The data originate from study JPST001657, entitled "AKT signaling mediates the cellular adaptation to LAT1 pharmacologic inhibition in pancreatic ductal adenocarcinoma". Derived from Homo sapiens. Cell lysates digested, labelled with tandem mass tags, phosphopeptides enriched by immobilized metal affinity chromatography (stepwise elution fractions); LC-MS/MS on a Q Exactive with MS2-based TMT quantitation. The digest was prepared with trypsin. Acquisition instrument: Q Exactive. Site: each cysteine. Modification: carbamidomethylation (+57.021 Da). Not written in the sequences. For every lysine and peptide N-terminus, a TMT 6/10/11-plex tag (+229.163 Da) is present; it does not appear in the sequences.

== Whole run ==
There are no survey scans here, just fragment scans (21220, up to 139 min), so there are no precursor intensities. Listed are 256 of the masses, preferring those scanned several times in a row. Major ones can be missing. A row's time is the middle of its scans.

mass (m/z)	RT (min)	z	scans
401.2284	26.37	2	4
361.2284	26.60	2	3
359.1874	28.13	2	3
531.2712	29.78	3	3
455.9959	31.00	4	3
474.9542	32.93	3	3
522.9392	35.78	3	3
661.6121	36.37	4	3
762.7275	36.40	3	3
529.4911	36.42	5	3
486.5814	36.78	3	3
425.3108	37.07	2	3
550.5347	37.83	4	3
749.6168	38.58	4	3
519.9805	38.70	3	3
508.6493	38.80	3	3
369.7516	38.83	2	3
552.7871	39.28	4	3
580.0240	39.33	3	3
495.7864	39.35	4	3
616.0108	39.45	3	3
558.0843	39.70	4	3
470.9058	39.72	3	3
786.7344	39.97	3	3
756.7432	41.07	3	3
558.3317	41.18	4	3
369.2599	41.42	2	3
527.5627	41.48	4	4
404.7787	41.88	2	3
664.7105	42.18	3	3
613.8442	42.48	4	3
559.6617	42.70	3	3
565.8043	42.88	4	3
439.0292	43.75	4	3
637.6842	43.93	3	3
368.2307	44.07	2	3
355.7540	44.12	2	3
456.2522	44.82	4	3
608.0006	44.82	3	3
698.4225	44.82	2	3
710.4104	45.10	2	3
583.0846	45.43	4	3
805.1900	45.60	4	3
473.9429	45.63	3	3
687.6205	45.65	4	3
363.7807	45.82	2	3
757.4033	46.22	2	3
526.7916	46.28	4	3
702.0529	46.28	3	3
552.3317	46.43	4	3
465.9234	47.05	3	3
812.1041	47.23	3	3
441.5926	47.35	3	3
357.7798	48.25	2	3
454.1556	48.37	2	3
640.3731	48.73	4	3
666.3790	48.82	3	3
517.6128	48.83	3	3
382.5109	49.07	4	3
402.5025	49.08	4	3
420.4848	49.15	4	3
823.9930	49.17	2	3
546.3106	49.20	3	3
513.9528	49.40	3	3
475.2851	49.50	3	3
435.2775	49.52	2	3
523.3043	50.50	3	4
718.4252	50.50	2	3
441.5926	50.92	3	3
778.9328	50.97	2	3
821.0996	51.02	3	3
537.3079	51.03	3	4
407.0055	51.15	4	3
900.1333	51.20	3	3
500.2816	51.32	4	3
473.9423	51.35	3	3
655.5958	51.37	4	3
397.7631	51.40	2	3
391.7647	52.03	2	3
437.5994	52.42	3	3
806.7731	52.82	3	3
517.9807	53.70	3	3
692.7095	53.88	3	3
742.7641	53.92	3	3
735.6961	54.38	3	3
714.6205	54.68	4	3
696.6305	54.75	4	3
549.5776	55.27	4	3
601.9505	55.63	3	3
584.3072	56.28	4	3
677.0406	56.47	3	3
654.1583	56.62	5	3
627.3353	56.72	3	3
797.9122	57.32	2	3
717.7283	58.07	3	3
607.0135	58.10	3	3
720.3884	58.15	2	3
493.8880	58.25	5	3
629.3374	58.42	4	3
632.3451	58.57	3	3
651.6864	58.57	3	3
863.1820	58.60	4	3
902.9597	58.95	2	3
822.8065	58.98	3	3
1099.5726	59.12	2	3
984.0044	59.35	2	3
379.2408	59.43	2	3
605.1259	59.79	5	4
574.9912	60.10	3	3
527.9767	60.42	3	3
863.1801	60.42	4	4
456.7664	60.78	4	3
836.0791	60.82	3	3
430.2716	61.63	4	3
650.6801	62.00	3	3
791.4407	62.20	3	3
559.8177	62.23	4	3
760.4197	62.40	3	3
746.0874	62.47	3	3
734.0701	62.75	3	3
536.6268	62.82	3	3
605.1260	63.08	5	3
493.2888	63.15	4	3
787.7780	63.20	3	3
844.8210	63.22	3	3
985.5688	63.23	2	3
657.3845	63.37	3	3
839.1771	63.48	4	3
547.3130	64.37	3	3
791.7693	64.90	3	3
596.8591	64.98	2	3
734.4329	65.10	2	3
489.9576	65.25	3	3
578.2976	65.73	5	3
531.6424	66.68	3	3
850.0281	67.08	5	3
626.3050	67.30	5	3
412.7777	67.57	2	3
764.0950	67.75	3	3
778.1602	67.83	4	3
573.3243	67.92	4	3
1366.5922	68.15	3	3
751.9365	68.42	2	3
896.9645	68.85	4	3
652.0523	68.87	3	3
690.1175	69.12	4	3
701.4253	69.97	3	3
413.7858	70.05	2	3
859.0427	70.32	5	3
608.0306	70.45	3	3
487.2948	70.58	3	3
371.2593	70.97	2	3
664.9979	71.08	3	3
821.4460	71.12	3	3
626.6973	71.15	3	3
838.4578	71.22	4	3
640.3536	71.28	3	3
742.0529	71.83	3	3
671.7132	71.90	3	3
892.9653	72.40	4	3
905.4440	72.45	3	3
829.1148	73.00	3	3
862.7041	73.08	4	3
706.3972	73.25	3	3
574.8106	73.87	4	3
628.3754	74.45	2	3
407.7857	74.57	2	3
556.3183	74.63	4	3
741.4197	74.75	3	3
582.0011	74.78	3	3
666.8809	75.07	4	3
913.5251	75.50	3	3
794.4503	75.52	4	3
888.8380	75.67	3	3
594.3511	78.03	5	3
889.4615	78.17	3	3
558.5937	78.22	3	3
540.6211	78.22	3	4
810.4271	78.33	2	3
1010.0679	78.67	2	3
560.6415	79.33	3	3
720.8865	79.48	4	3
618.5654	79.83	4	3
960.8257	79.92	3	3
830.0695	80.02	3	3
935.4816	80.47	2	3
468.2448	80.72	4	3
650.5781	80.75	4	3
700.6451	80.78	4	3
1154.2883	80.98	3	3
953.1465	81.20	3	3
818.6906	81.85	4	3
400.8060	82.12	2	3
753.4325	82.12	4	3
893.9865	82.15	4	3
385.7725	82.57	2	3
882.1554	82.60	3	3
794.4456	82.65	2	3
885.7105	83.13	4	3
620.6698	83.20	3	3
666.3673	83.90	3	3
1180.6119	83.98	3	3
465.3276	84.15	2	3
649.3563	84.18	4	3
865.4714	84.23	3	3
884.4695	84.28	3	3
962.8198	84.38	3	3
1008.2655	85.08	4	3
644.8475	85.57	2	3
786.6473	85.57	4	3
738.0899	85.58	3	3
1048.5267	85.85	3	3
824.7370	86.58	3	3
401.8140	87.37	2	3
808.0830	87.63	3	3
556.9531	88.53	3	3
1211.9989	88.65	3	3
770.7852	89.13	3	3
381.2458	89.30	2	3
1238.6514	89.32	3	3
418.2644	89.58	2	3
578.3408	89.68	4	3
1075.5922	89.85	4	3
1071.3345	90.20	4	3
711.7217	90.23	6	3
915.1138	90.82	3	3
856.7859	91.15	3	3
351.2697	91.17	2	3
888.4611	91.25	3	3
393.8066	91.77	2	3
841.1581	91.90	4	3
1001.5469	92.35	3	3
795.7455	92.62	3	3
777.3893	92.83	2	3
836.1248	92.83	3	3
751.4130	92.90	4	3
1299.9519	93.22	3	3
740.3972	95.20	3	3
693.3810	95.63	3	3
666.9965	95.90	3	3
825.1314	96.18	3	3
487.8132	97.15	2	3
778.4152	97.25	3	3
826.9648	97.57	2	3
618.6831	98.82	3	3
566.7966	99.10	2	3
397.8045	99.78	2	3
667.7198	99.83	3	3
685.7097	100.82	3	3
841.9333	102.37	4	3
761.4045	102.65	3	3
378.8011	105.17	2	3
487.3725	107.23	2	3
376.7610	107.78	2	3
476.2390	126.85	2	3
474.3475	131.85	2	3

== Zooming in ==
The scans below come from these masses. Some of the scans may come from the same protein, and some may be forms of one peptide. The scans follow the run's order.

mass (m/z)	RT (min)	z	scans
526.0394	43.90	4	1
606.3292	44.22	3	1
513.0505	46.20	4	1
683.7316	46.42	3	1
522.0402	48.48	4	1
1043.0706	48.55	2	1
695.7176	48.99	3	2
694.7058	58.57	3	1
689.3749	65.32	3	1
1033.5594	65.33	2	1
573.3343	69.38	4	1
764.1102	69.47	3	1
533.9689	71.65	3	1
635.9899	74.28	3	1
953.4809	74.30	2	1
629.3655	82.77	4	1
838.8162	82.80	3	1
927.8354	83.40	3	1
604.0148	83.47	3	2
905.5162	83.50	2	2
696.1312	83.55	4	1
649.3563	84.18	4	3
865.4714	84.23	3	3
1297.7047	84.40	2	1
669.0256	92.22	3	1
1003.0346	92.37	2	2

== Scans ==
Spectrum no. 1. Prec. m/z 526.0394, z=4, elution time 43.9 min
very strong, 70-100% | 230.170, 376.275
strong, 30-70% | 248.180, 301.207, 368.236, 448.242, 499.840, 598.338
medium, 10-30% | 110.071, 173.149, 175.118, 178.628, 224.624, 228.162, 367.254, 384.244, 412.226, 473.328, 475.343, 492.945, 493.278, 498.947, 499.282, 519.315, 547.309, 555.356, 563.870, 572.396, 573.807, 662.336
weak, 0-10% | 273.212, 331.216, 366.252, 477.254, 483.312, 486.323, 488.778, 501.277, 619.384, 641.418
ID: AM(ox)VDSQQKS(ph)PVK (0.99)
Labelled peaks: y1+ 376.275 | y2+ 475.343 | y3+ 572.396 | b1+ 301.207 | b2+ 448.242 | b3+ 547.309 | b4+ 662.336 | y4-H3PO4+ 641.418 | y5-H3PO4++ 499.840 | y6-H3PO4++ 563.870 | b2-CH4SO+ 384.244 | b3-CH4SO+ 483.312 | b4-CH4SO+ 598.338 | a1+ 273.212 | a3+ 519.315 | tag ion 230.170

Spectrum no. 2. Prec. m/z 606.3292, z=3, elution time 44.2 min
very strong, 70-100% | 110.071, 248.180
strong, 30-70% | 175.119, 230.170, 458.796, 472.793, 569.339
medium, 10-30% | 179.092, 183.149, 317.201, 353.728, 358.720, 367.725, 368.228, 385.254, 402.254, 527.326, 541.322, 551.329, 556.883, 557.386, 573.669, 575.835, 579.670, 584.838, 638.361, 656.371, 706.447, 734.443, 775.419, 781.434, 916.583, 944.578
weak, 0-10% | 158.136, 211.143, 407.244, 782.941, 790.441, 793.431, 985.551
ID: SPY(ph)KFPSSPLR (0.20); else SPYKFPSS(ph)PLR (0.15); else another sequence or form (0.65)
The doubt is over which residue is modified.
Labelled peaks for the leading candidate: y1+ 175.119 | y3+ 385.254 | y6+ 656.371 | b1+ 317.201 | y3-NH3+ 368.228 | y6-H2O+ 638.361 | parent-H3PO4+++ 573.669 | tag ion 230.170

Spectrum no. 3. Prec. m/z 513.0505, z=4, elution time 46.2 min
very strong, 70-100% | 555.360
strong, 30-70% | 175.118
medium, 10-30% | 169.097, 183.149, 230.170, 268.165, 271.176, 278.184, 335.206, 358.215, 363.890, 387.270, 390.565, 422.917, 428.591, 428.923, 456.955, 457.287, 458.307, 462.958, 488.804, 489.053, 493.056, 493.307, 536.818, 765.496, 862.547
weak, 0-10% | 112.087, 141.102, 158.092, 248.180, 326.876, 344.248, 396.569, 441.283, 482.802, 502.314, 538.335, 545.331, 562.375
ID: RPQRPRS(ph)PPLPAVIR (0.90)
Labelled peaks: y1+ 175.118 | y3+ 387.270 | y4+ 458.307 | y5+ 555.360 | y5++ 278.184 | y7+ 765.496 | y8+ 862.547 | y1-NH3+ 158.092 | y2-NH3+ 271.176 | y4-NH3+ 441.283 | y5-NH3+ 538.335 | b7-H3PO4++ 545.331 | int(PA-CO) 141.102 | int(PA) 169.097 | int(PAV) 268.165 | immonium R-NH3 112.087 | tag ion 230.170

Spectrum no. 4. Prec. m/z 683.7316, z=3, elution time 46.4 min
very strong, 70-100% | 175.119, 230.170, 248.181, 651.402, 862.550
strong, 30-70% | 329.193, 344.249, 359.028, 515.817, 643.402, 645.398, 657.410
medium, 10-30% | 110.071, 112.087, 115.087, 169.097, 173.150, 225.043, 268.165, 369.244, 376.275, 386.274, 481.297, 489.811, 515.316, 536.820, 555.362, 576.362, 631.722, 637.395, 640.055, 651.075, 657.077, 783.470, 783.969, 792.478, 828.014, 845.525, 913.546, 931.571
The same neutral mass as scan 3, at another charge and at about the same time. The peaks in common include that scan's y1+, y5+ and y8+.
ID: RPQRPRS(ph)PPLPAVIR (0.90)
Labelled peaks: y1+ 175.119 | y5+ 555.362 | y8+ 862.550 | b1+ 386.274 | y8-NH3+ 845.525 | y9-H3PO4+ 931.571 | y14-H3PO4++ 783.470 | parent-H3PO4+++ 651.075 | int(PAV) 268.165 | immonium R-NH3 112.087 | tag ion 230.170 | y14-H3PO4++ M+1 783.969

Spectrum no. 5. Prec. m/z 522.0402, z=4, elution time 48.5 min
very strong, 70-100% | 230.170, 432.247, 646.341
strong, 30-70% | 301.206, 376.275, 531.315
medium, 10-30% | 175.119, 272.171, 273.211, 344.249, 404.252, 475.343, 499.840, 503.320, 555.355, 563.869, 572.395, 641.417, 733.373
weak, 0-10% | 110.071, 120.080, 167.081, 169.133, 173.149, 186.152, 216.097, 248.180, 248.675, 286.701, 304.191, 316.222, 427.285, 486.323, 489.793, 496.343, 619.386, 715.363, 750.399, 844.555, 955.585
Against scan 1, this peptide measures about 16.00 Da lighter. The peaks in common include scan 1's b1+, y1+, y2+ and y3+. Moved by the same mass: that scan's b2+ to 432.247, b3+ to 531.315, b4+ to 646.341.
ID: AMVDSQQKS(ph)PVK (0.99)
Labelled peaks: y1+ 376.275 | y2+ 475.343 | y3+ 572.395 | y3++ 286.701 | b1+ 301.206 | b2+ 432.247 | b3+ 531.315 | b4+ 646.341 | b5+ 733.373 | y4-H3PO4+ 641.417 | y5-H3PO4++ 499.840 | y6-H3PO4++ 563.869 | b5-H2O+ 715.363 | a1+ 273.211 | a2+ 404.252 | a3+ 503.320 | int(SQ) 216.097 | int(QK) 486.323 | tag ion 230.170

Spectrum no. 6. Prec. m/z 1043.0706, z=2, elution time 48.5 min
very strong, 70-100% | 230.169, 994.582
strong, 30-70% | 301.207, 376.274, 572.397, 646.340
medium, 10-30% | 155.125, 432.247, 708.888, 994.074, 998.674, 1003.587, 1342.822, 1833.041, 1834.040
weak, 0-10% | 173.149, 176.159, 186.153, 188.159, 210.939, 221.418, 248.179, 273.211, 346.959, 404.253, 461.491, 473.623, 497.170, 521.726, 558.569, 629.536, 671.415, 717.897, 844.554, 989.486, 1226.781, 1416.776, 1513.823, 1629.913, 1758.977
The same neutral mass as scan 5, at another charge and at about the same time. The peaks in common include that scan's b1+, b2+, b4+, y1+ and y3+.
ID: AMVDSQQKS(ph)PVK (0.99)
Labelled peaks: y1+ 376.274 | y3+ 572.397 | b1+ 301.207 | b2+ 432.247 | b4+ 646.340 | b7+ 989.486 | y5-H3PO4+ 998.674 | y8-H3PO4++ 671.415 | a1+ 273.211 | a2+ 404.253 | parent-H3PO4++ 994.074 | tag ion 230.169

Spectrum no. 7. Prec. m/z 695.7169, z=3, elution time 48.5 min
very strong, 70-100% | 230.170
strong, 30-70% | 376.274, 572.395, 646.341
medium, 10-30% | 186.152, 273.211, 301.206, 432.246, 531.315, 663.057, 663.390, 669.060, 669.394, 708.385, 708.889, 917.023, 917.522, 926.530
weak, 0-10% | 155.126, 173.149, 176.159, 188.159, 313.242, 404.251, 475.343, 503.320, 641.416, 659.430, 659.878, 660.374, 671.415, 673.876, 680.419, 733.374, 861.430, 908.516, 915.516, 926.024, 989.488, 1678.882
Same neutral mass as scan 6, in a different charge state and at about the same time. Shared peaks include that scan's b1+, b2+, b4+, b7+, y1+ and y3+.
ID: AMVDSQQKS(ph)PVK (0.99)
Labelled peaks: y1+ 376.274 | y2+ 475.343 | y3+ 572.395 | b1+ 301.206 | b2+ 432.246 | b3+ 531.315 | b4+ 646.341 | b5+ 733.374 | b6+ 861.430 | b7+ 989.488 | b8++ 673.876 | y4-H3PO4+ 641.416 | y8-H3PO4++ 671.415 | b9-H3PO4++ 708.385 | a1+ 273.211 | a2+ 404.251 | a3+ 503.320 | parent-H3PO4+++ 663.057 | tag ion 230.170 | parent-H3PO4+++ M+1 663.390 | b9-H3PO4++ M+1 708.889

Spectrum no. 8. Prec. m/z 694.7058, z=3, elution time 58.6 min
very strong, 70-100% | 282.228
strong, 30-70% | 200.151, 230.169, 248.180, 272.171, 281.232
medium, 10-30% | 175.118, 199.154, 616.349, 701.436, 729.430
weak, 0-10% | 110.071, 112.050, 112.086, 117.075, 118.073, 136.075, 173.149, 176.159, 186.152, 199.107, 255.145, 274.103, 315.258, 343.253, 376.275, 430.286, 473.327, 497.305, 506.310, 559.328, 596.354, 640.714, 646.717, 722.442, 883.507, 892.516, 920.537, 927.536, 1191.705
ID: ISEGLPTPTKM(ox)T(ph)PR (0.80); else ISEGLPTPT(ph)KM(ox)TPR (0.10)
The doubt is over which residue is modified.
Labelled peaks for the leading candidate: y1+ 175.118 | y2+ 272.171 | b1+ 343.253 | b2+ 430.286 | b3+ 559.328 | b4+ 616.349 | b5+ 729.430 | b7+ 927.536 | y2-NH3+ 255.145 | a1+ 315.258 | a5+ 701.436 | int(SEG) 274.103 | immonium R-NH3 112.086 | tag ion 230.169

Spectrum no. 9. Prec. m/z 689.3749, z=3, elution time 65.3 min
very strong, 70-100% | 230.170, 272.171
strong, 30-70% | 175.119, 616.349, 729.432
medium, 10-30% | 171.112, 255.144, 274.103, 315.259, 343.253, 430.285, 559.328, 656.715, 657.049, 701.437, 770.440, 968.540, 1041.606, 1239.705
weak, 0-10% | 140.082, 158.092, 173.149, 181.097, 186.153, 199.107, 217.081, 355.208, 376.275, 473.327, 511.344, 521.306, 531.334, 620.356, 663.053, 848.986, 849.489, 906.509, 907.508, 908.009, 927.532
ID: ISEGLPTPTKMT(ph)PR (0.95)
Labelled peaks: y1+ 175.119 | y2+ 272.171 | b1+ 343.253 | b2+ 430.285 | b3+ 559.328 | b4+ 616.349 | b5+ 729.432 | b7+ 927.532 | y1-NH3+ 158.092 | y2-NH3+ 255.144 | y3-H3PO4+ 355.208 | y7-H3PO4+ 1041.606 | y7-H3PO4++ 521.306 | y9-H3PO4+ 1239.705 | y9-H3PO4++ 620.356 | b12-H3PO4++ 848.986 | a1+ 315.259 | a3+ 531.334 | a5+ 701.437 | parent-H3PO4+++ 656.715 | int(GL) 171.112 | int(PT-H2O) 181.097 | int(PT) 199.107 | int(SE) 217.081 | int(SEG) 274.103 | tag ion 230.170 | parent-H3PO4+++ M+1 657.049 | b12-H3PO4++ M+1 849.489

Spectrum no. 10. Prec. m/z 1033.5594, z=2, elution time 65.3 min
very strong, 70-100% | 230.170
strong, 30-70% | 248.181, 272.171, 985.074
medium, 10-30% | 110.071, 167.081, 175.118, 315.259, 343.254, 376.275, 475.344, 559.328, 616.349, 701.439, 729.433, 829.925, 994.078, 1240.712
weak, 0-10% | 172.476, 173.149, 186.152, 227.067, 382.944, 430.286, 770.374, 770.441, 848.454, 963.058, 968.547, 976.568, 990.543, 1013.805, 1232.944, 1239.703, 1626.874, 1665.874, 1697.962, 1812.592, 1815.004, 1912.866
Same neutral mass as scan 9, in a different charge state and at about the same time. Recurring here: scan 9's b1+, b2+, b3+, b4+, b5+, y1+ and y2+.
ID: ISEGLPTPTKMT(ph)PR (0.65); else ISEGLPT(ph)PTKMTPR (0.20); else ISEGLPTPT(ph)KMTPR (0.10)
The doubt is over which residue is modified.
Labelled peaks for the leading candidate: y1+ 175.118 | y2+ 272.171 | b1+ 343.254 | b2+ 430.286 | b3+ 559.328 | b4+ 616.349 | b5+ 729.433 | y9-H3PO4+ 1239.703 | a1+ 315.259 | a5+ 701.439 | tag ion 230.170

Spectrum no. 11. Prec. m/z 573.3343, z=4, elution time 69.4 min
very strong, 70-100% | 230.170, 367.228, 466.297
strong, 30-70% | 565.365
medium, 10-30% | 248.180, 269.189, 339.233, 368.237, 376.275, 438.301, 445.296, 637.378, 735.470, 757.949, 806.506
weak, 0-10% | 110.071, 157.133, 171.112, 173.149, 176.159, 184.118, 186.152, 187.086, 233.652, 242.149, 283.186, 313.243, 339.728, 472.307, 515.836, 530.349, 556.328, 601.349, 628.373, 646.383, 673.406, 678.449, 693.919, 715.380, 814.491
ID: HVVLGAIENKVES(ph)K (0.99)
Labelled peaks: y1+ 376.275 | b1+ 367.228 | b1++ 184.118 | b2+ 466.297 | b2++ 233.652 | b3+ 565.365 | b3++ 283.186 | b4+ 678.449 | b4++ 339.728 | b5+ 735.470 | b5++ 368.237 | b6+ 806.506 | y2-H3PO4+ 445.296 | y4-H3PO4+ 673.406 | y5-H3PO4++ 515.836 | y7-H3PO4++ 637.378 | y8-H3PO4++ 693.919 | y10-H3PO4++ 757.949 | y11-H3PO4++ 814.491 | a1+ 339.233 | a2+ 438.301 | int(LG) 171.112 | int(LGA) 242.149 | int(NK) 472.307 | int(ENK) 601.349 | immonium H 110.071 | tag ion 230.170

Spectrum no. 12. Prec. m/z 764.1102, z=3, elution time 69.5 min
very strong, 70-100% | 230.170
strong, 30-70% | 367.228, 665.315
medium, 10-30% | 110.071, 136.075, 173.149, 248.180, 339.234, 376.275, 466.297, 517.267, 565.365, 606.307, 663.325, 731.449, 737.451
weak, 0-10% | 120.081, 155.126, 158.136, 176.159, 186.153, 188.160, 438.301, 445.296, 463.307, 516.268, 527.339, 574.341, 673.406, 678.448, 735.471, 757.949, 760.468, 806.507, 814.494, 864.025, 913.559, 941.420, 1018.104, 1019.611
Same neutral mass as scan 11, in a different charge state and at about the same time. The peaks in common include that scan's b1+, b2+, b3+, b4+, b5+, b6+ and y1+.
ID: HVVLGAIENKVES(ph)K (0.99)
Labelled peaks: y1+ 376.275 | b1+ 367.228 | b2+ 466.297 | b3+ 565.365 | b4+ 678.448 | b5+ 735.471 | b6+ 806.507 | b10++ 760.468 | y2-H3PO4+ 445.296 | y3-H3PO4+ 574.341 | y4-H3PO4+ 673.406 | y10-H3PO4++ 757.949 | y11-H3PO4++ 814.494 | y12-H3PO4++ 864.025 | y13-H3PO4++ 913.559 | a1+ 339.234 | a2+ 438.301 | parent-H3PO4+++ 731.449 | immonium H 110.071 | tag ion 230.170

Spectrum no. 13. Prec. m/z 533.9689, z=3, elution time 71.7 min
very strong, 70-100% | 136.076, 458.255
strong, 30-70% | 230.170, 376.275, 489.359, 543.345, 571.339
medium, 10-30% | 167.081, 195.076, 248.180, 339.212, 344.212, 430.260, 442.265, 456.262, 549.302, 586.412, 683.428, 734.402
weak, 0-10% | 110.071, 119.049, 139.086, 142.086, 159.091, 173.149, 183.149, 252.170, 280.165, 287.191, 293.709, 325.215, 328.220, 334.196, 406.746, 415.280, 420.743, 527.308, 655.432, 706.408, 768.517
ID: GGNIYIS(ph)PLK (0.99)
Labelled peaks: y1+ 376.275 | y2+ 489.359 | y3+ 586.412 | y3++ 293.709 | b1+ 287.191 | b2+ 344.212 | b3+ 458.255 | b4+ 571.339 | b5+ 734.402 | y4-H3PO4+ 655.432 | y4-H3PO4++ 328.220 | y5-H3PO4+ 768.517 | a3+ 430.260 | a4+ 543.345 | a5+ 706.408 | immonium Y 136.076 | tag ion 230.170

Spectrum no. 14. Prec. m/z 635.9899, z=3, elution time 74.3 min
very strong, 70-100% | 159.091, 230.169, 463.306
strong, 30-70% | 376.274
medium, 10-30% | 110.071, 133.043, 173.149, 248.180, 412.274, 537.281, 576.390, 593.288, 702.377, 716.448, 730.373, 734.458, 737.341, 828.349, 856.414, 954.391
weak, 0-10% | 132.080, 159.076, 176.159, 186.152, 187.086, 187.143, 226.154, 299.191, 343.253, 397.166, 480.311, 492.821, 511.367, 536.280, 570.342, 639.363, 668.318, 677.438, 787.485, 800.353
ID: S(ph)LTGCWSAGTISK (0.99)
Labelled peaks: y1+ 376.274 | y2+ 463.306 | y3+ 576.390 | y4+ 677.438 | y5+ 734.458 | b1+ 397.166 | b4+ 668.318 | b5+ 828.349 | y5-H2O+ 716.448 | y6-H2O+ 787.485 | b2-H3PO4+ 412.274 | b3-H2O+ 593.288 | b4-H3PO4+ 570.342 | b5-H3PO4+ 730.373 | a5+ 800.353 | int(TG) 159.076 | immonium C(cam) 133.043 | immonium W 159.091 | tag ion 230.169

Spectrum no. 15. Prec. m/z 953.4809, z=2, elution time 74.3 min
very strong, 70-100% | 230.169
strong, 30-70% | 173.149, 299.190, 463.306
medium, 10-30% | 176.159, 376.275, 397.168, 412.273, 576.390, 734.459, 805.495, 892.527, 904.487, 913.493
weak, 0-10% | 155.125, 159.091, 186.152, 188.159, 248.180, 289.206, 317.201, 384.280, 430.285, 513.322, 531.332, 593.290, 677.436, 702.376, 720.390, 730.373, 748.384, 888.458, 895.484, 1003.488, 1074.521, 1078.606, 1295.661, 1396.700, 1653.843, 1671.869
Same neutral mass as scan 14, in a different charge state and at about the same time. Recurring here: that scan's b1+, y1+, y2+, y3+, y4+ and y5+.
ID: S(ph)LTGCWSAGTISK (0.95)
Labelled peaks: y1+ 376.275 | y2+ 463.306 | y3+ 576.390 | y4+ 677.436 | y5+ 734.459 | y6+ 805.495 | y7+ 892.527 | y8+ 1078.606 | y10+ 1295.661 | y11+ 1396.700 | b1+ 397.168 | b2-H3PO4+ 412.273 | b3-H3PO4+ 513.322 | b3-H2O+ 593.290 | b5-H3PO4+ 730.373 | b7-H3PO4+ 1003.488 | b8-H3PO4+ 1074.521 | parent-H3PO4++ 904.487 | immonium W 159.091 | tag ion 230.169

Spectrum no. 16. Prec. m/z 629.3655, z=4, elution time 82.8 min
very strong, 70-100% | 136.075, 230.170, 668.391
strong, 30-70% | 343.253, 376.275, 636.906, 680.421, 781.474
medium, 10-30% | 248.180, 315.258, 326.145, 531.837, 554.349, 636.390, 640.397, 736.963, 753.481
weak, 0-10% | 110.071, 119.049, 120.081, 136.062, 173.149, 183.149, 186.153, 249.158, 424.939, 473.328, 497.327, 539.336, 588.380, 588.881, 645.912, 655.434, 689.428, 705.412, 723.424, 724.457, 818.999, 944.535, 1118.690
ID: IPGGNIYISPLKS(ph)PYK (0.95)
Labelled peaks: y1+ 376.275 | y2+ 539.336 | y3+ 636.390 | b1+ 343.253 | b3+ 497.327 | b4+ 554.349 | b5+ 668.391 | b6+ 781.474 | b7+ 944.535 | y4-H3PO4+ 705.412 | y5-H3PO4++ 531.837 | y6-H3PO4++ 588.380 | y7-H3PO4++ 636.906 | y8-H3PO4++ 680.421 | y9-H3PO4++ 736.963 | a1+ 315.258 | a5+ 640.397 | a6+ 753.481 | int(PGGN) 326.145 | int(SPLK) 655.434 | immonium Y 136.075 | tag ion 230.170 | y6-H3PO4++ M+1 588.881

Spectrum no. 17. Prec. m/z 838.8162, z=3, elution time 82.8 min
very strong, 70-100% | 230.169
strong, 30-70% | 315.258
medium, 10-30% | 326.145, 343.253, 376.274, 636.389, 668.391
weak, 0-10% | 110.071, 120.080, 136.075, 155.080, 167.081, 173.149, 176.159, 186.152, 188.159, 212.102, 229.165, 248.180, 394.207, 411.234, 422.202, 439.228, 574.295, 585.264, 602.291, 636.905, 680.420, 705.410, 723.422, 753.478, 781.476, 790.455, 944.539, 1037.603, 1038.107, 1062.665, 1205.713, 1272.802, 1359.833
Same neutral mass as scan 16, in a different charge state and at about the same time. Recurring here: that scan's b1+, b5+, b6+, b7+, y1+ and y3+.
ID: IPGGNIYISPLKS(ph)PYK (0.98)
Labelled peaks: y1+ 376.274 | y3+ 636.389 | b1+ 343.253 | b5+ 668.391 | b6+ 781.476 | b7+ 944.539 | y4-H3PO4+ 705.410 | y5-H3PO4+ 1062.665 | y7-H3PO4+ 1272.802 | y7-H3PO4++ 636.905 | y8-H3PO4+ 1359.833 | y8-H3PO4++ 680.420 | y15-H3PO4++ 1037.603 | a1+ 315.258 | a6+ 753.478 | int(PG) 155.080 | int(PGG) 212.102 | int(PGGN) 326.145 | int(PGGNI) 439.228 | int(PGGNIY) 602.291 | immonium Y 136.075 | tag ion 230.169 | y15-H3PO4++ M+1 1038.107

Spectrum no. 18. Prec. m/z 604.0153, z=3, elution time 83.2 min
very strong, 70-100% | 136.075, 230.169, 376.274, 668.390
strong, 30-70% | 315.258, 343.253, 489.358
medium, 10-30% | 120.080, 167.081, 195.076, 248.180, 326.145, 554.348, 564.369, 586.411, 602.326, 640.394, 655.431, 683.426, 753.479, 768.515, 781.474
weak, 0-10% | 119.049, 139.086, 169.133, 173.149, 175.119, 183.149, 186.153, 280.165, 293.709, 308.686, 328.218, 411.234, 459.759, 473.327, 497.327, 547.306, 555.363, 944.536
Relative to scan 13, the neutral mass is about 210.14 Da heavier. Recurring here: that scan's y1+, y2+, y3+ and y3++. Moved by the same mass: scan 13's b1+ to 497.327 (b3+ here), b2+ to 554.348 (b4+ here), b3+ to 668.390 (b5+ here), b4+ to 781.474 (b6+ here), b5+ to 944.536 (b7+ here).
ID: IPGGNIYIS(ph)PLK (0.99)
Labelled peaks: y1+ 376.274 | y2+ 489.358 | y3+ 586.411 | y3++ 293.709 | b1+ 343.253 | b3+ 497.327 | b4+ 554.348 | b5+ 668.390 | b6+ 781.474 | b7+ 944.536 | y4-H3PO4+ 655.431 | y4-H3PO4++ 328.218 | y5-H3PO4+ 768.515 | a1+ 315.258 | a5+ 640.394 | a6+ 753.479 | int(PGGN) 326.145 | immonium Y 136.075 | tag ion 230.169

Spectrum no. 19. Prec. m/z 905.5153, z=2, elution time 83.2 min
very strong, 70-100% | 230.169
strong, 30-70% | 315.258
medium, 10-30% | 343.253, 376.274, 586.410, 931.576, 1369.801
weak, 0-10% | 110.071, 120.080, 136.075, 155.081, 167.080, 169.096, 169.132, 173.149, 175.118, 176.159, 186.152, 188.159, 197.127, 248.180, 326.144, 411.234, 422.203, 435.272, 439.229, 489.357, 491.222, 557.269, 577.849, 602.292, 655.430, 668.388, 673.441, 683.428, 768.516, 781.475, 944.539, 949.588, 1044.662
The same neutral mass as scan 18, at another charge and at about the same time. Recurring here: scan 18's b1+, b5+, b6+, b7+, y1+, y2+ and y3+.
ID: IPGGNIYIS(ph)PLK (0.99)
Labelled peaks: y1+ 376.274 | y2+ 489.357 | y3+ 586.410 | b1+ 343.253 | b5+ 668.388 | b6+ 781.475 | b7+ 944.539 | y4-H3PO4+ 655.430 | y5-H3PO4+ 768.516 | y6-H3PO4+ 931.576 | y7-H3PO4+ 1044.662 | y11-H3PO4+ 1369.801 | a1+ 315.258 | int(PG) 155.081 | int(PGGN) 326.144 | int(PGGNI) 439.229 | int(IS(ph)PL) 491.222 | int(PGGNIY) 602.292 | immonium Y 136.075 | tag ion 230.169

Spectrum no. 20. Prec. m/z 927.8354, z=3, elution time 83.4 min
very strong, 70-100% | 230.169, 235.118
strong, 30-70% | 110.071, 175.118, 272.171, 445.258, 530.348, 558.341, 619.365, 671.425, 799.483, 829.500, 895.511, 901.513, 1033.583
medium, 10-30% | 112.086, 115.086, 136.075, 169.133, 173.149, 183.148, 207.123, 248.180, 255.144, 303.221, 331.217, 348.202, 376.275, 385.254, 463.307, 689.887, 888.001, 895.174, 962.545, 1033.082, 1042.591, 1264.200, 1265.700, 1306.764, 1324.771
ID: TNILQYASTRPPTLS(ph)PIPHIPR (0.70); else TNILQYAST(ph)RPPTLSPIPHIPR (0.10); else TNILQYAS(ph)TRPPTLSPIPHIPR (0.10); else TNILQYASTRPPT(ph)LSPIPHIPR (0.05)
The doubt is over which residue is modified.
Labelled peaks for the leading candidate: y1+ 175.118 | y2+ 272.171 | y3+ 385.254 | y5+ 619.365 | y7+ 829.500 | b1+ 331.217 | b2+ 445.258 | b3+ 558.341 | b4+ 671.425 | b5+ 799.483 | b6+ 962.545 | b7+ 1033.583 | y2-NH3+ 255.144 | y12-H3PO4+ 1306.764 | b17-H3PO4++ 1033.082 | a1+ 303.221 | a3+ 530.348 | parent-H3PO4+++ 895.174 | int(PH-CO) 207.123 | int(PH) 235.118 | int(IPH) 348.202 | immonium H 110.071 | immonium R-NH3 112.086 | immonium Y 136.075 | tag ion 230.169

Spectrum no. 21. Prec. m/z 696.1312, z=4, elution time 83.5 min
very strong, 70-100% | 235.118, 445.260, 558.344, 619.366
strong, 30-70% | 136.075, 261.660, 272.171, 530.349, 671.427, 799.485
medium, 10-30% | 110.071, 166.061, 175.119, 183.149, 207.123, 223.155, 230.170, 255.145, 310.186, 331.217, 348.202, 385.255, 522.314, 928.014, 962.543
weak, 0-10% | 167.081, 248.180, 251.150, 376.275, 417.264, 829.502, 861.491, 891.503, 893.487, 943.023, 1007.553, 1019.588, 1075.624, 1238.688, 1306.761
ID: TNILQYASTRPPTLS(ph)PIPHIPR (0.80); else TNILQYASTRPPT(ph)LSPIPHIPR (0.10)
The doubt is over which residue is modified.
Labelled peaks for the leading candidate: y1+ 175.119 | y2+ 272.171 | y3+ 385.255 | y4+ 522.314 | y4++ 261.660 | y5+ 619.366 | y5++ 310.186 | y7+ 829.502 | b1+ 331.217 | b2+ 445.260 | b3+ 558.344 | b4+ 671.427 | b5+ 799.485 | b6+ 962.543 | y2-NH3+ 255.145 | y12-H3PO4+ 1306.761 | y16-H3PO4++ 861.491 | y17-H3PO4++ 943.023 | b15-H3PO4++ 928.014 | a2+ 417.264 | a3+ 530.349 | int(PH-CO) 207.123 | int(HI-CO) 223.155 | int(PH) 235.118 | int(HI) 251.150 | int(IPH) 348.202 | immonium H 110.071 | immonium Y 136.075 | tag ion 230.170

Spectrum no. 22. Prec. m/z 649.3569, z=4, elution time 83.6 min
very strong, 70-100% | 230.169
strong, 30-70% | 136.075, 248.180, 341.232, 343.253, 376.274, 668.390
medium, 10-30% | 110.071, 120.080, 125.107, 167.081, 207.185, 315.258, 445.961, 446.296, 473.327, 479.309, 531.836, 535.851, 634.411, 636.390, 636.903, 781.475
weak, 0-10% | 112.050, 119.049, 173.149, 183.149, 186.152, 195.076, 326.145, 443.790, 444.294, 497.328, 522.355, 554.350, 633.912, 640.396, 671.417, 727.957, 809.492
Compared with scan 16, the neutral mass is about 79.97 Da heavier. The peaks in common include scan 16's b1+, b3+, b4+, b5+, b6+, y1+ and y3+.
ID: IPGGNIYIS(ph)PLKS(ph)PYK (0.80); else IPGGNIY(ph)ISPLKS(ph)PYK (0.15)
The doubt is over which residue is modified.
Labelled peaks for the leading candidate: y1+ 376.274 | y3+ 636.390 | b1+ 343.253 | b3+ 497.328 | b4+ 554.350 | b5+ 668.390 | b6+ 781.475 | y5-H3PO4++ 531.836 | y7-H3PO4++ 636.903 | a1+ 315.258 | a5+ 640.396 | int(PGGN) 326.145 | immonium Y 136.075 | tag ion 230.169

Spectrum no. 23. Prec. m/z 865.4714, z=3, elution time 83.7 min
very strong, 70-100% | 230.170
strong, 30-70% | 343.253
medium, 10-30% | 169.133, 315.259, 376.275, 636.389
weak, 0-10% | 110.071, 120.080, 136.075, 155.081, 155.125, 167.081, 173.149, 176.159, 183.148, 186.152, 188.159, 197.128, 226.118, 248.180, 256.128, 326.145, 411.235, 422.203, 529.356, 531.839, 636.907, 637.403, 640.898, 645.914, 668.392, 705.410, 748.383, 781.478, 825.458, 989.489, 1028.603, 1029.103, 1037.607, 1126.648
Compared with scan 16, the neutral mass is about 79.96 Da heavier. The peaks in common include scan 16's b1+, b5+, b6+, y1+ and y3+.
ID: IPGGNIYIS(ph)PLKS(ph)PYK (0.95)
Labelled peaks: y1+ 376.275 | y3+ 636.389 | b1+ 343.253 | b5+ 668.392 | b6+ 781.478 | y4-H3PO4+ 705.410 | y5-H3PO4++ 531.839 | y7-H3PO4++ 636.907 | b9-H3PO4+ 1126.648 | a1+ 315.259 | int(PGGN) 326.145 | immonium Y 136.075 | tag ion 230.170 | y7-H3PO4++ M+1 637.403

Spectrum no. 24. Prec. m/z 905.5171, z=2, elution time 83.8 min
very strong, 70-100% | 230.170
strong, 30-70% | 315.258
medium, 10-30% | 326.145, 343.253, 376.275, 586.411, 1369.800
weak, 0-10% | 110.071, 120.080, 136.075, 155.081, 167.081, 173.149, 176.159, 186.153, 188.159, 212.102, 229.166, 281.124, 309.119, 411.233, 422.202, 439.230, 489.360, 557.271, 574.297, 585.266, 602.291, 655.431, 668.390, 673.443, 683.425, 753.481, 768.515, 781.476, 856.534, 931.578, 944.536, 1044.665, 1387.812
The same precursor as scan 19. Recurring here: scan 19's b1+, b5+, b6+, b7+, y1+, y2+ and y3+.
ID: IPGGNIYIS(ph)PLK (0.99)
Labelled peaks: y1+ 376.275 | y2+ 489.360 | y3+ 586.411 | b1+ 343.253 | b5+ 668.390 | b6+ 781.476 | b7+ 944.536 | y4-H3PO4+ 655.431 | y5-H3PO4+ 768.515 | y6-H3PO4+ 931.578 | y7-H3PO4+ 1044.665 | y11-H3PO4+ 1369.800 | a1+ 315.258 | a6+ 753.481 | parent-H3PO4++ 856.534 | int(PG) 155.081 | int(PGG) 212.102 | int(PGGN) 326.145 | int(PGGNI) 439.230 | int(PGGNIY) 602.291 | immonium Y 136.075 | tag ion 230.170

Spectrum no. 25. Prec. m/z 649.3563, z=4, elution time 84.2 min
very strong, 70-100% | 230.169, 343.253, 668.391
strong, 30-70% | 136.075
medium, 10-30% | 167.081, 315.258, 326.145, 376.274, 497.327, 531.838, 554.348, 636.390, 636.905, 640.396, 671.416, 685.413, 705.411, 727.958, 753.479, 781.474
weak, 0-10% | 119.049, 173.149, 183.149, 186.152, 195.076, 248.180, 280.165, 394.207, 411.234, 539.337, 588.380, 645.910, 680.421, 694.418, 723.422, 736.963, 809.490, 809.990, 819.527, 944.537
Same neutral mass as scan 23, in a different charge state and at about the same time. Shared peaks include scan 23's b1+, b5+, b6+, y1+ and y3+.
ID: IPGGNIYIS(ph)PLKS(ph)PYK (0.60); else IPGGNIY(ph)ISPLKS(ph)PYK (0.35)
The doubt is over which residue is modified.
Labelled peaks for the leading candidate: y1+ 376.274 | y2+ 539.337 | y3+ 636.390 | b1+ 343.253 | b3+ 497.327 | b4+ 554.348 | b5+ 668.391 | b6+ 781.474 | b7+ 944.537 | y4-H3PO4+ 705.411 | y5-H3PO4++ 531.838 | y6-H3PO4++ 588.380 | y7-H3PO4++ 636.905 | a1+ 315.258 | a5+ 640.396 | a6+ 753.479 | int(PGGN) 326.145 | immonium Y 136.075 | tag ion 230.169

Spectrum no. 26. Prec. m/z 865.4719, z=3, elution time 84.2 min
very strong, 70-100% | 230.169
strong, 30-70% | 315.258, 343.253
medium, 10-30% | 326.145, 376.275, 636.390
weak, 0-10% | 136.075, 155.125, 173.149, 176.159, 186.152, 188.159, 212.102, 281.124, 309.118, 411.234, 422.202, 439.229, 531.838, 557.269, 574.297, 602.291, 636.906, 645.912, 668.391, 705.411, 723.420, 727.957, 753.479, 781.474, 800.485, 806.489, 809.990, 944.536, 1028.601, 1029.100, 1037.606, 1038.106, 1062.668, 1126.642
The same precursor as scan 23. Shared peaks include that scan's b1+, b5+, b6+, y1+ and y3+.
ID: IPGGNIYIS(ph)PLKS(ph)PYK (0.99)
Labelled peaks: y1+ 376.275 | y3+ 636.390 | b1+ 343.253 | b5+ 668.391 | b6+ 781.474 | b7+ 944.536 | y4-H3PO4+ 705.411 | y5-H3PO4+ 1062.668 | y5-H3PO4++ 531.838 | y7-H3PO4++ 636.906 | b9-H3PO4+ 1126.642 | a1+ 315.258 | a6+ 753.479 | int(PGG) 212.102 | int(PGGN) 326.145 | int(PGGNI) 439.229 | int(PGGNIY) 602.291 | immonium Y 136.075 | tag ion 230.169

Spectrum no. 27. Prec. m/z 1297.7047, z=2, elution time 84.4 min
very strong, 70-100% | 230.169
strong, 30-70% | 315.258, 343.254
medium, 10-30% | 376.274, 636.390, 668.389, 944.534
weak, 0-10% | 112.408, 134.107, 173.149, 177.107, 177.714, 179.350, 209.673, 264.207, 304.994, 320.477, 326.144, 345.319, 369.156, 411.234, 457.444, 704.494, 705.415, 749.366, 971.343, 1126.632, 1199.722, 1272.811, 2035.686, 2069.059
Same neutral mass as scan 26, at another charge and at about the same time. Shared peaks include that scan's b1+, b5+, b7+, y1+ and y3+.
ID: IPGGNIYIS(ph)PLKS(ph)PYK (0.90)
Labelled peaks: y1+ 376.274 | y3+ 636.390 | b1+ 343.254 | b5+ 668.389 | b7+ 944.534 | y4-H3PO4+ 705.415 | y7-H3PO4+ 1272.811 | b9-H3PO4+ 1126.632 | a1+ 315.258 | int(PGGN) 326.144 | tag ion 230.169

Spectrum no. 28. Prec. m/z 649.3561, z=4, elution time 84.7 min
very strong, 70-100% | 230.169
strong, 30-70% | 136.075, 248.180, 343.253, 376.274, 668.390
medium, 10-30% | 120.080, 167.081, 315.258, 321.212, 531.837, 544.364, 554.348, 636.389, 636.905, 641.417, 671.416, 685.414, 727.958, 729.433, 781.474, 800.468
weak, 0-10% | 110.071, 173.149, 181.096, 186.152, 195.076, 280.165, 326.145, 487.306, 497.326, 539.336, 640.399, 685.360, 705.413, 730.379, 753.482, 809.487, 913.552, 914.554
The same neutral mass as scan 27, at another charge and at about the same time. The peaks in common include that scan's b1+, b5+, y1+ and y3+.
ID: IPGGNIYIS(ph)PLKS(ph)PYK (0.85); else IPGGNIY(ph)ISPLKS(ph)PYK (0.15)
The doubt is over which residue is modified.
Labelled peaks for the leading candidate: y1+ 376.274 | y2+ 539.336 | y3+ 636.389 | b1+ 343.253 | b3+ 497.326 | b4+ 554.348 | b5+ 668.390 | b6+ 781.474 | y4-H3PO4+ 705.413 | y5-H3PO4++ 531.837 | y7-H3PO4++ 636.905 | a1+ 315.258 | a5+ 640.399 | a6+ 753.482 | int(PGGN) 326.145 | immonium Y 136.075 | tag ion 230.169

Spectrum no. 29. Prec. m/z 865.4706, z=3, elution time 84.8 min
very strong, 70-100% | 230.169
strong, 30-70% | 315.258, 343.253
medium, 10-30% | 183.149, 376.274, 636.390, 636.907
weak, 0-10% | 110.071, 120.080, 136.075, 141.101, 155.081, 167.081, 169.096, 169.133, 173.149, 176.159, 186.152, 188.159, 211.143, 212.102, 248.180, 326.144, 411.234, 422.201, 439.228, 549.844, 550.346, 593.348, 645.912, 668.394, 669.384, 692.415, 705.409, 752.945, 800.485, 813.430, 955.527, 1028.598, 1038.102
Same precursor as scan 23. The peaks in common include scan 23's b1+, b5+, y1+ and y3+.
ID: IPGGNIYIS(ph)PLKS(ph)PYK (0.55); else IPGGNIY(ph)ISPLKS(ph)PYK (0.25); else IPGGNIY(ph)IS(ph)PLKSPYK (0.05)
The doubt is over which residue is modified.
Labelled peaks for the leading candidate: y1+ 376.274 | y3+ 636.390 | b1+ 343.253 | b5+ 668.394 | y4-H3PO4+ 705.409 | y7-H3PO4++ 636.907 | a1+ 315.258 | int(PGG) 212.102 | int(PGGN) 326.144 | int(PGGNI) 439.228 | immonium Y 136.075 | tag ion 230.169

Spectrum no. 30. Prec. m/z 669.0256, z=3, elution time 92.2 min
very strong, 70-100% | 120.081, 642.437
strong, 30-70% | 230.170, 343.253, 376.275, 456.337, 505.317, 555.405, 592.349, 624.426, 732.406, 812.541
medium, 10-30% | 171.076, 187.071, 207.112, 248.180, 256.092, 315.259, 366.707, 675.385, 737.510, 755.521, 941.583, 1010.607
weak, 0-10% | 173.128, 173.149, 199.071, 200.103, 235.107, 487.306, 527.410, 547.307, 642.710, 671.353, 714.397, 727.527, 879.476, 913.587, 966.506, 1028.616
ID: ILVSIGESFGT(ph)SEK (0.95)
Labelled peaks: y1+ 376.275 | y2+ 505.317 | y3+ 592.349 | b1+ 343.253 | b2+ 456.337 | b3+ 555.405 | b4+ 642.437 | b5+ 755.521 | b6+ 812.541 | b7+ 941.583 | b8+ 1028.616 | y2-H2O+ 487.306 | y4-H3PO4+ 675.385 | y5-H3PO4+ 732.406 | y5-H3PO4++ 366.707 | y6-H3PO4+ 879.476 | y7-H3PO4+ 966.506 | b4-H2O+ 624.426 | b5-H2O+ 737.510 | b8-H2O+ 1010.607 | a1+ 315.259 | a3+ 527.410 | a5+ 727.527 | a7+ 913.587 | int(GE) 187.071 | int(SF-CO) 207.112 | int(SF) 235.107 | immonium F 120.081 | tag ion 230.170

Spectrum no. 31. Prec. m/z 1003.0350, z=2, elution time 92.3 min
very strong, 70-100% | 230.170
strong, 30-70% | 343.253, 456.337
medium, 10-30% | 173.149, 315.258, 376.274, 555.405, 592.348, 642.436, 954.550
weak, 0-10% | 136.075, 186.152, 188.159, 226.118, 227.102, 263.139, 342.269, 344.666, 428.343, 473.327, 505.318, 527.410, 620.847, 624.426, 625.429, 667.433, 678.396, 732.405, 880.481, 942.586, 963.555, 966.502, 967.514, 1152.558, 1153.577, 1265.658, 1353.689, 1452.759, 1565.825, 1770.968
The same neutral mass as scan 30, at another charge and at about the same time. The peaks in common include that scan's b1+, b2+, b3+, b4+, y1+, y2+ and y3+.
ID: ILVSIGESFGT(ph)SEK (0.75); else ILVSIGES(ph)FGTSEK (0.25)
The doubt is over which residue is modified.
Labelled peaks for the leading candidate: y1+ 376.274 | y2+ 505.318 | y3+ 592.348 | b1+ 343.253 | b2+ 456.337 | b3+ 555.405 | b4+ 642.436 | y5-H3PO4+ 732.405 | y7-H3PO4+ 966.502 | y10-H3PO4+ 1265.658 | b4-H2O+ 624.426 | a1+ 315.258 | a2+ 428.343 | a3+ 527.410 | tag ion 230.170 | y7-H3PO4+ M+1 967.514

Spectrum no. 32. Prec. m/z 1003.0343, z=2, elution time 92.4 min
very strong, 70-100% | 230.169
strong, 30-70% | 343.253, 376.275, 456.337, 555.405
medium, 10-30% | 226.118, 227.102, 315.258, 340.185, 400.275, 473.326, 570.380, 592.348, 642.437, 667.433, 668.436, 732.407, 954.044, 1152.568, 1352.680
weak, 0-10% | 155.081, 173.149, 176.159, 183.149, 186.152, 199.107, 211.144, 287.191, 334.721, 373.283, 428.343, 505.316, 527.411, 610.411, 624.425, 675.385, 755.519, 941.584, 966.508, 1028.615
The same neutral mass as scan 30, at another charge and at about the same time. The peaks in common include scan 30's b3+, b4+, b5+, b7+, b8+, y1+, y2+ and y3+.
ID: ILVSIGESFGT(ph)SEK (0.95)
Labelled peaks: y1+ 376.275 | y2+ 505.316 | y3+ 592.348 | b1+ 343.253 | b2+ 456.337 | b3+ 555.405 | b4+ 642.437 | b5+ 755.519 | b7+ 941.584 | b8+ 1028.615 | y4-H3PO4+ 675.385 | y5-H3PO4+ 732.407 | y7-H3PO4+ 966.508 | y9-H3PO4+ 1152.568 | y11-H3PO4+ 1352.680 | b4-H2O+ 624.425 | a1+ 315.258 | a2+ 428.343 | a3+ 527.411 | parent-H3PO4++ 954.044 | tag ion 230.169

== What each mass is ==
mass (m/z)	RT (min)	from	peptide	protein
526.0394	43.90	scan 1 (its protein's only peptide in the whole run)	AM(ox)VDSQQKS(ph)PVK	DST (rests on one peptide)
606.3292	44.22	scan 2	SPY(ph)KFPSSPLR (only a guess)	RB1, if the peptide is right
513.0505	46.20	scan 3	RPQRPRS(ph)PPLPAVIR	MORC2
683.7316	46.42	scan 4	RPQRPRS(ph)PPLPAVIR	MORC2
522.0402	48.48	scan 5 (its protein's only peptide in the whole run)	AMVDSQQKS(ph)PVK	DST (rests on one peptide)
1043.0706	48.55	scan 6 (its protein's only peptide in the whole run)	AMVDSQQKS(ph)PVK	DST (rests on one peptide)
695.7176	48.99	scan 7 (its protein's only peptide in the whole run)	AMVDSQQKS(ph)PVK	DST (rests on one peptide)
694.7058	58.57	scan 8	ISEGLPTPTKM(ox)T(ph)PR (site uncertain)	RB1
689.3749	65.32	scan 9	ISEGLPTPTKMT(ph)PR	RB1
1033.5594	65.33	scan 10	ISEGLPTPTKMT(ph)PR (site uncertain)	RB1
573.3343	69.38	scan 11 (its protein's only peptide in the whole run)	HVVLGAIENKVES(ph)K	NAA10 (rests on one peptide)
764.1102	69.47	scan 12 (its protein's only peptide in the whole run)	HVVLGAIENKVES(ph)K	NAA10 (rests on one peptide)
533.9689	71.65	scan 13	GGNIYIS(ph)PLK	RB1
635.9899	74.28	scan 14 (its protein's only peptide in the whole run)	S(ph)LTGCWSAGTISK	KRT80 (or a close relative) (rests on one peptide)
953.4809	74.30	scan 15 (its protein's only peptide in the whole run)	S(ph)LTGCWSAGTISK	KRT80 (or a close relative) (rests on one peptide)
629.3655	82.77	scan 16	IPGGNIYISPLKS(ph)PYK	RB1
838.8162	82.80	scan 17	IPGGNIYISPLKS(ph)PYK	RB1
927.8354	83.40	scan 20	TNILQYASTRPPTLS(ph)PIPHIPR (site uncertain)	RB1
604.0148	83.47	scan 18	IPGGNIYIS(ph)PLK	RB1
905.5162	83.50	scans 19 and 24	IPGGNIYIS(ph)PLK	RB1
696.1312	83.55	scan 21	TNILQYASTRPPTLS(ph)PIPHIPR (site uncertain)	RB1
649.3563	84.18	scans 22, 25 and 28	IPGGNIYIS(ph)PLKS(ph)PYK (site uncertain)	RB1
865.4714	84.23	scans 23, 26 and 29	IPGGNIYIS(ph)PLKS(ph)PYK	RB1
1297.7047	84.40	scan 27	IPGGNIYIS(ph)PLKS(ph)PYK	RB1
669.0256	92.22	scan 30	ILVSIGESFGT(ph)SEK	RB1
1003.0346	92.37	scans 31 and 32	ILVSIGESFGT(ph)SEK	RB1

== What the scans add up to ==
- Scans 8, 9, 10, 13, 16, 17, 18, 19, 20, 21, 22, 23, 24, 25, 26, 27, 28, 29, 30, 31 and 32: 6 peptides of Retinoblastoma-associated protein (RB1, P06400). These scans cover residues 766-787, 799-828 and 831-844 of its 928 residues. Scan 2 may belong here too.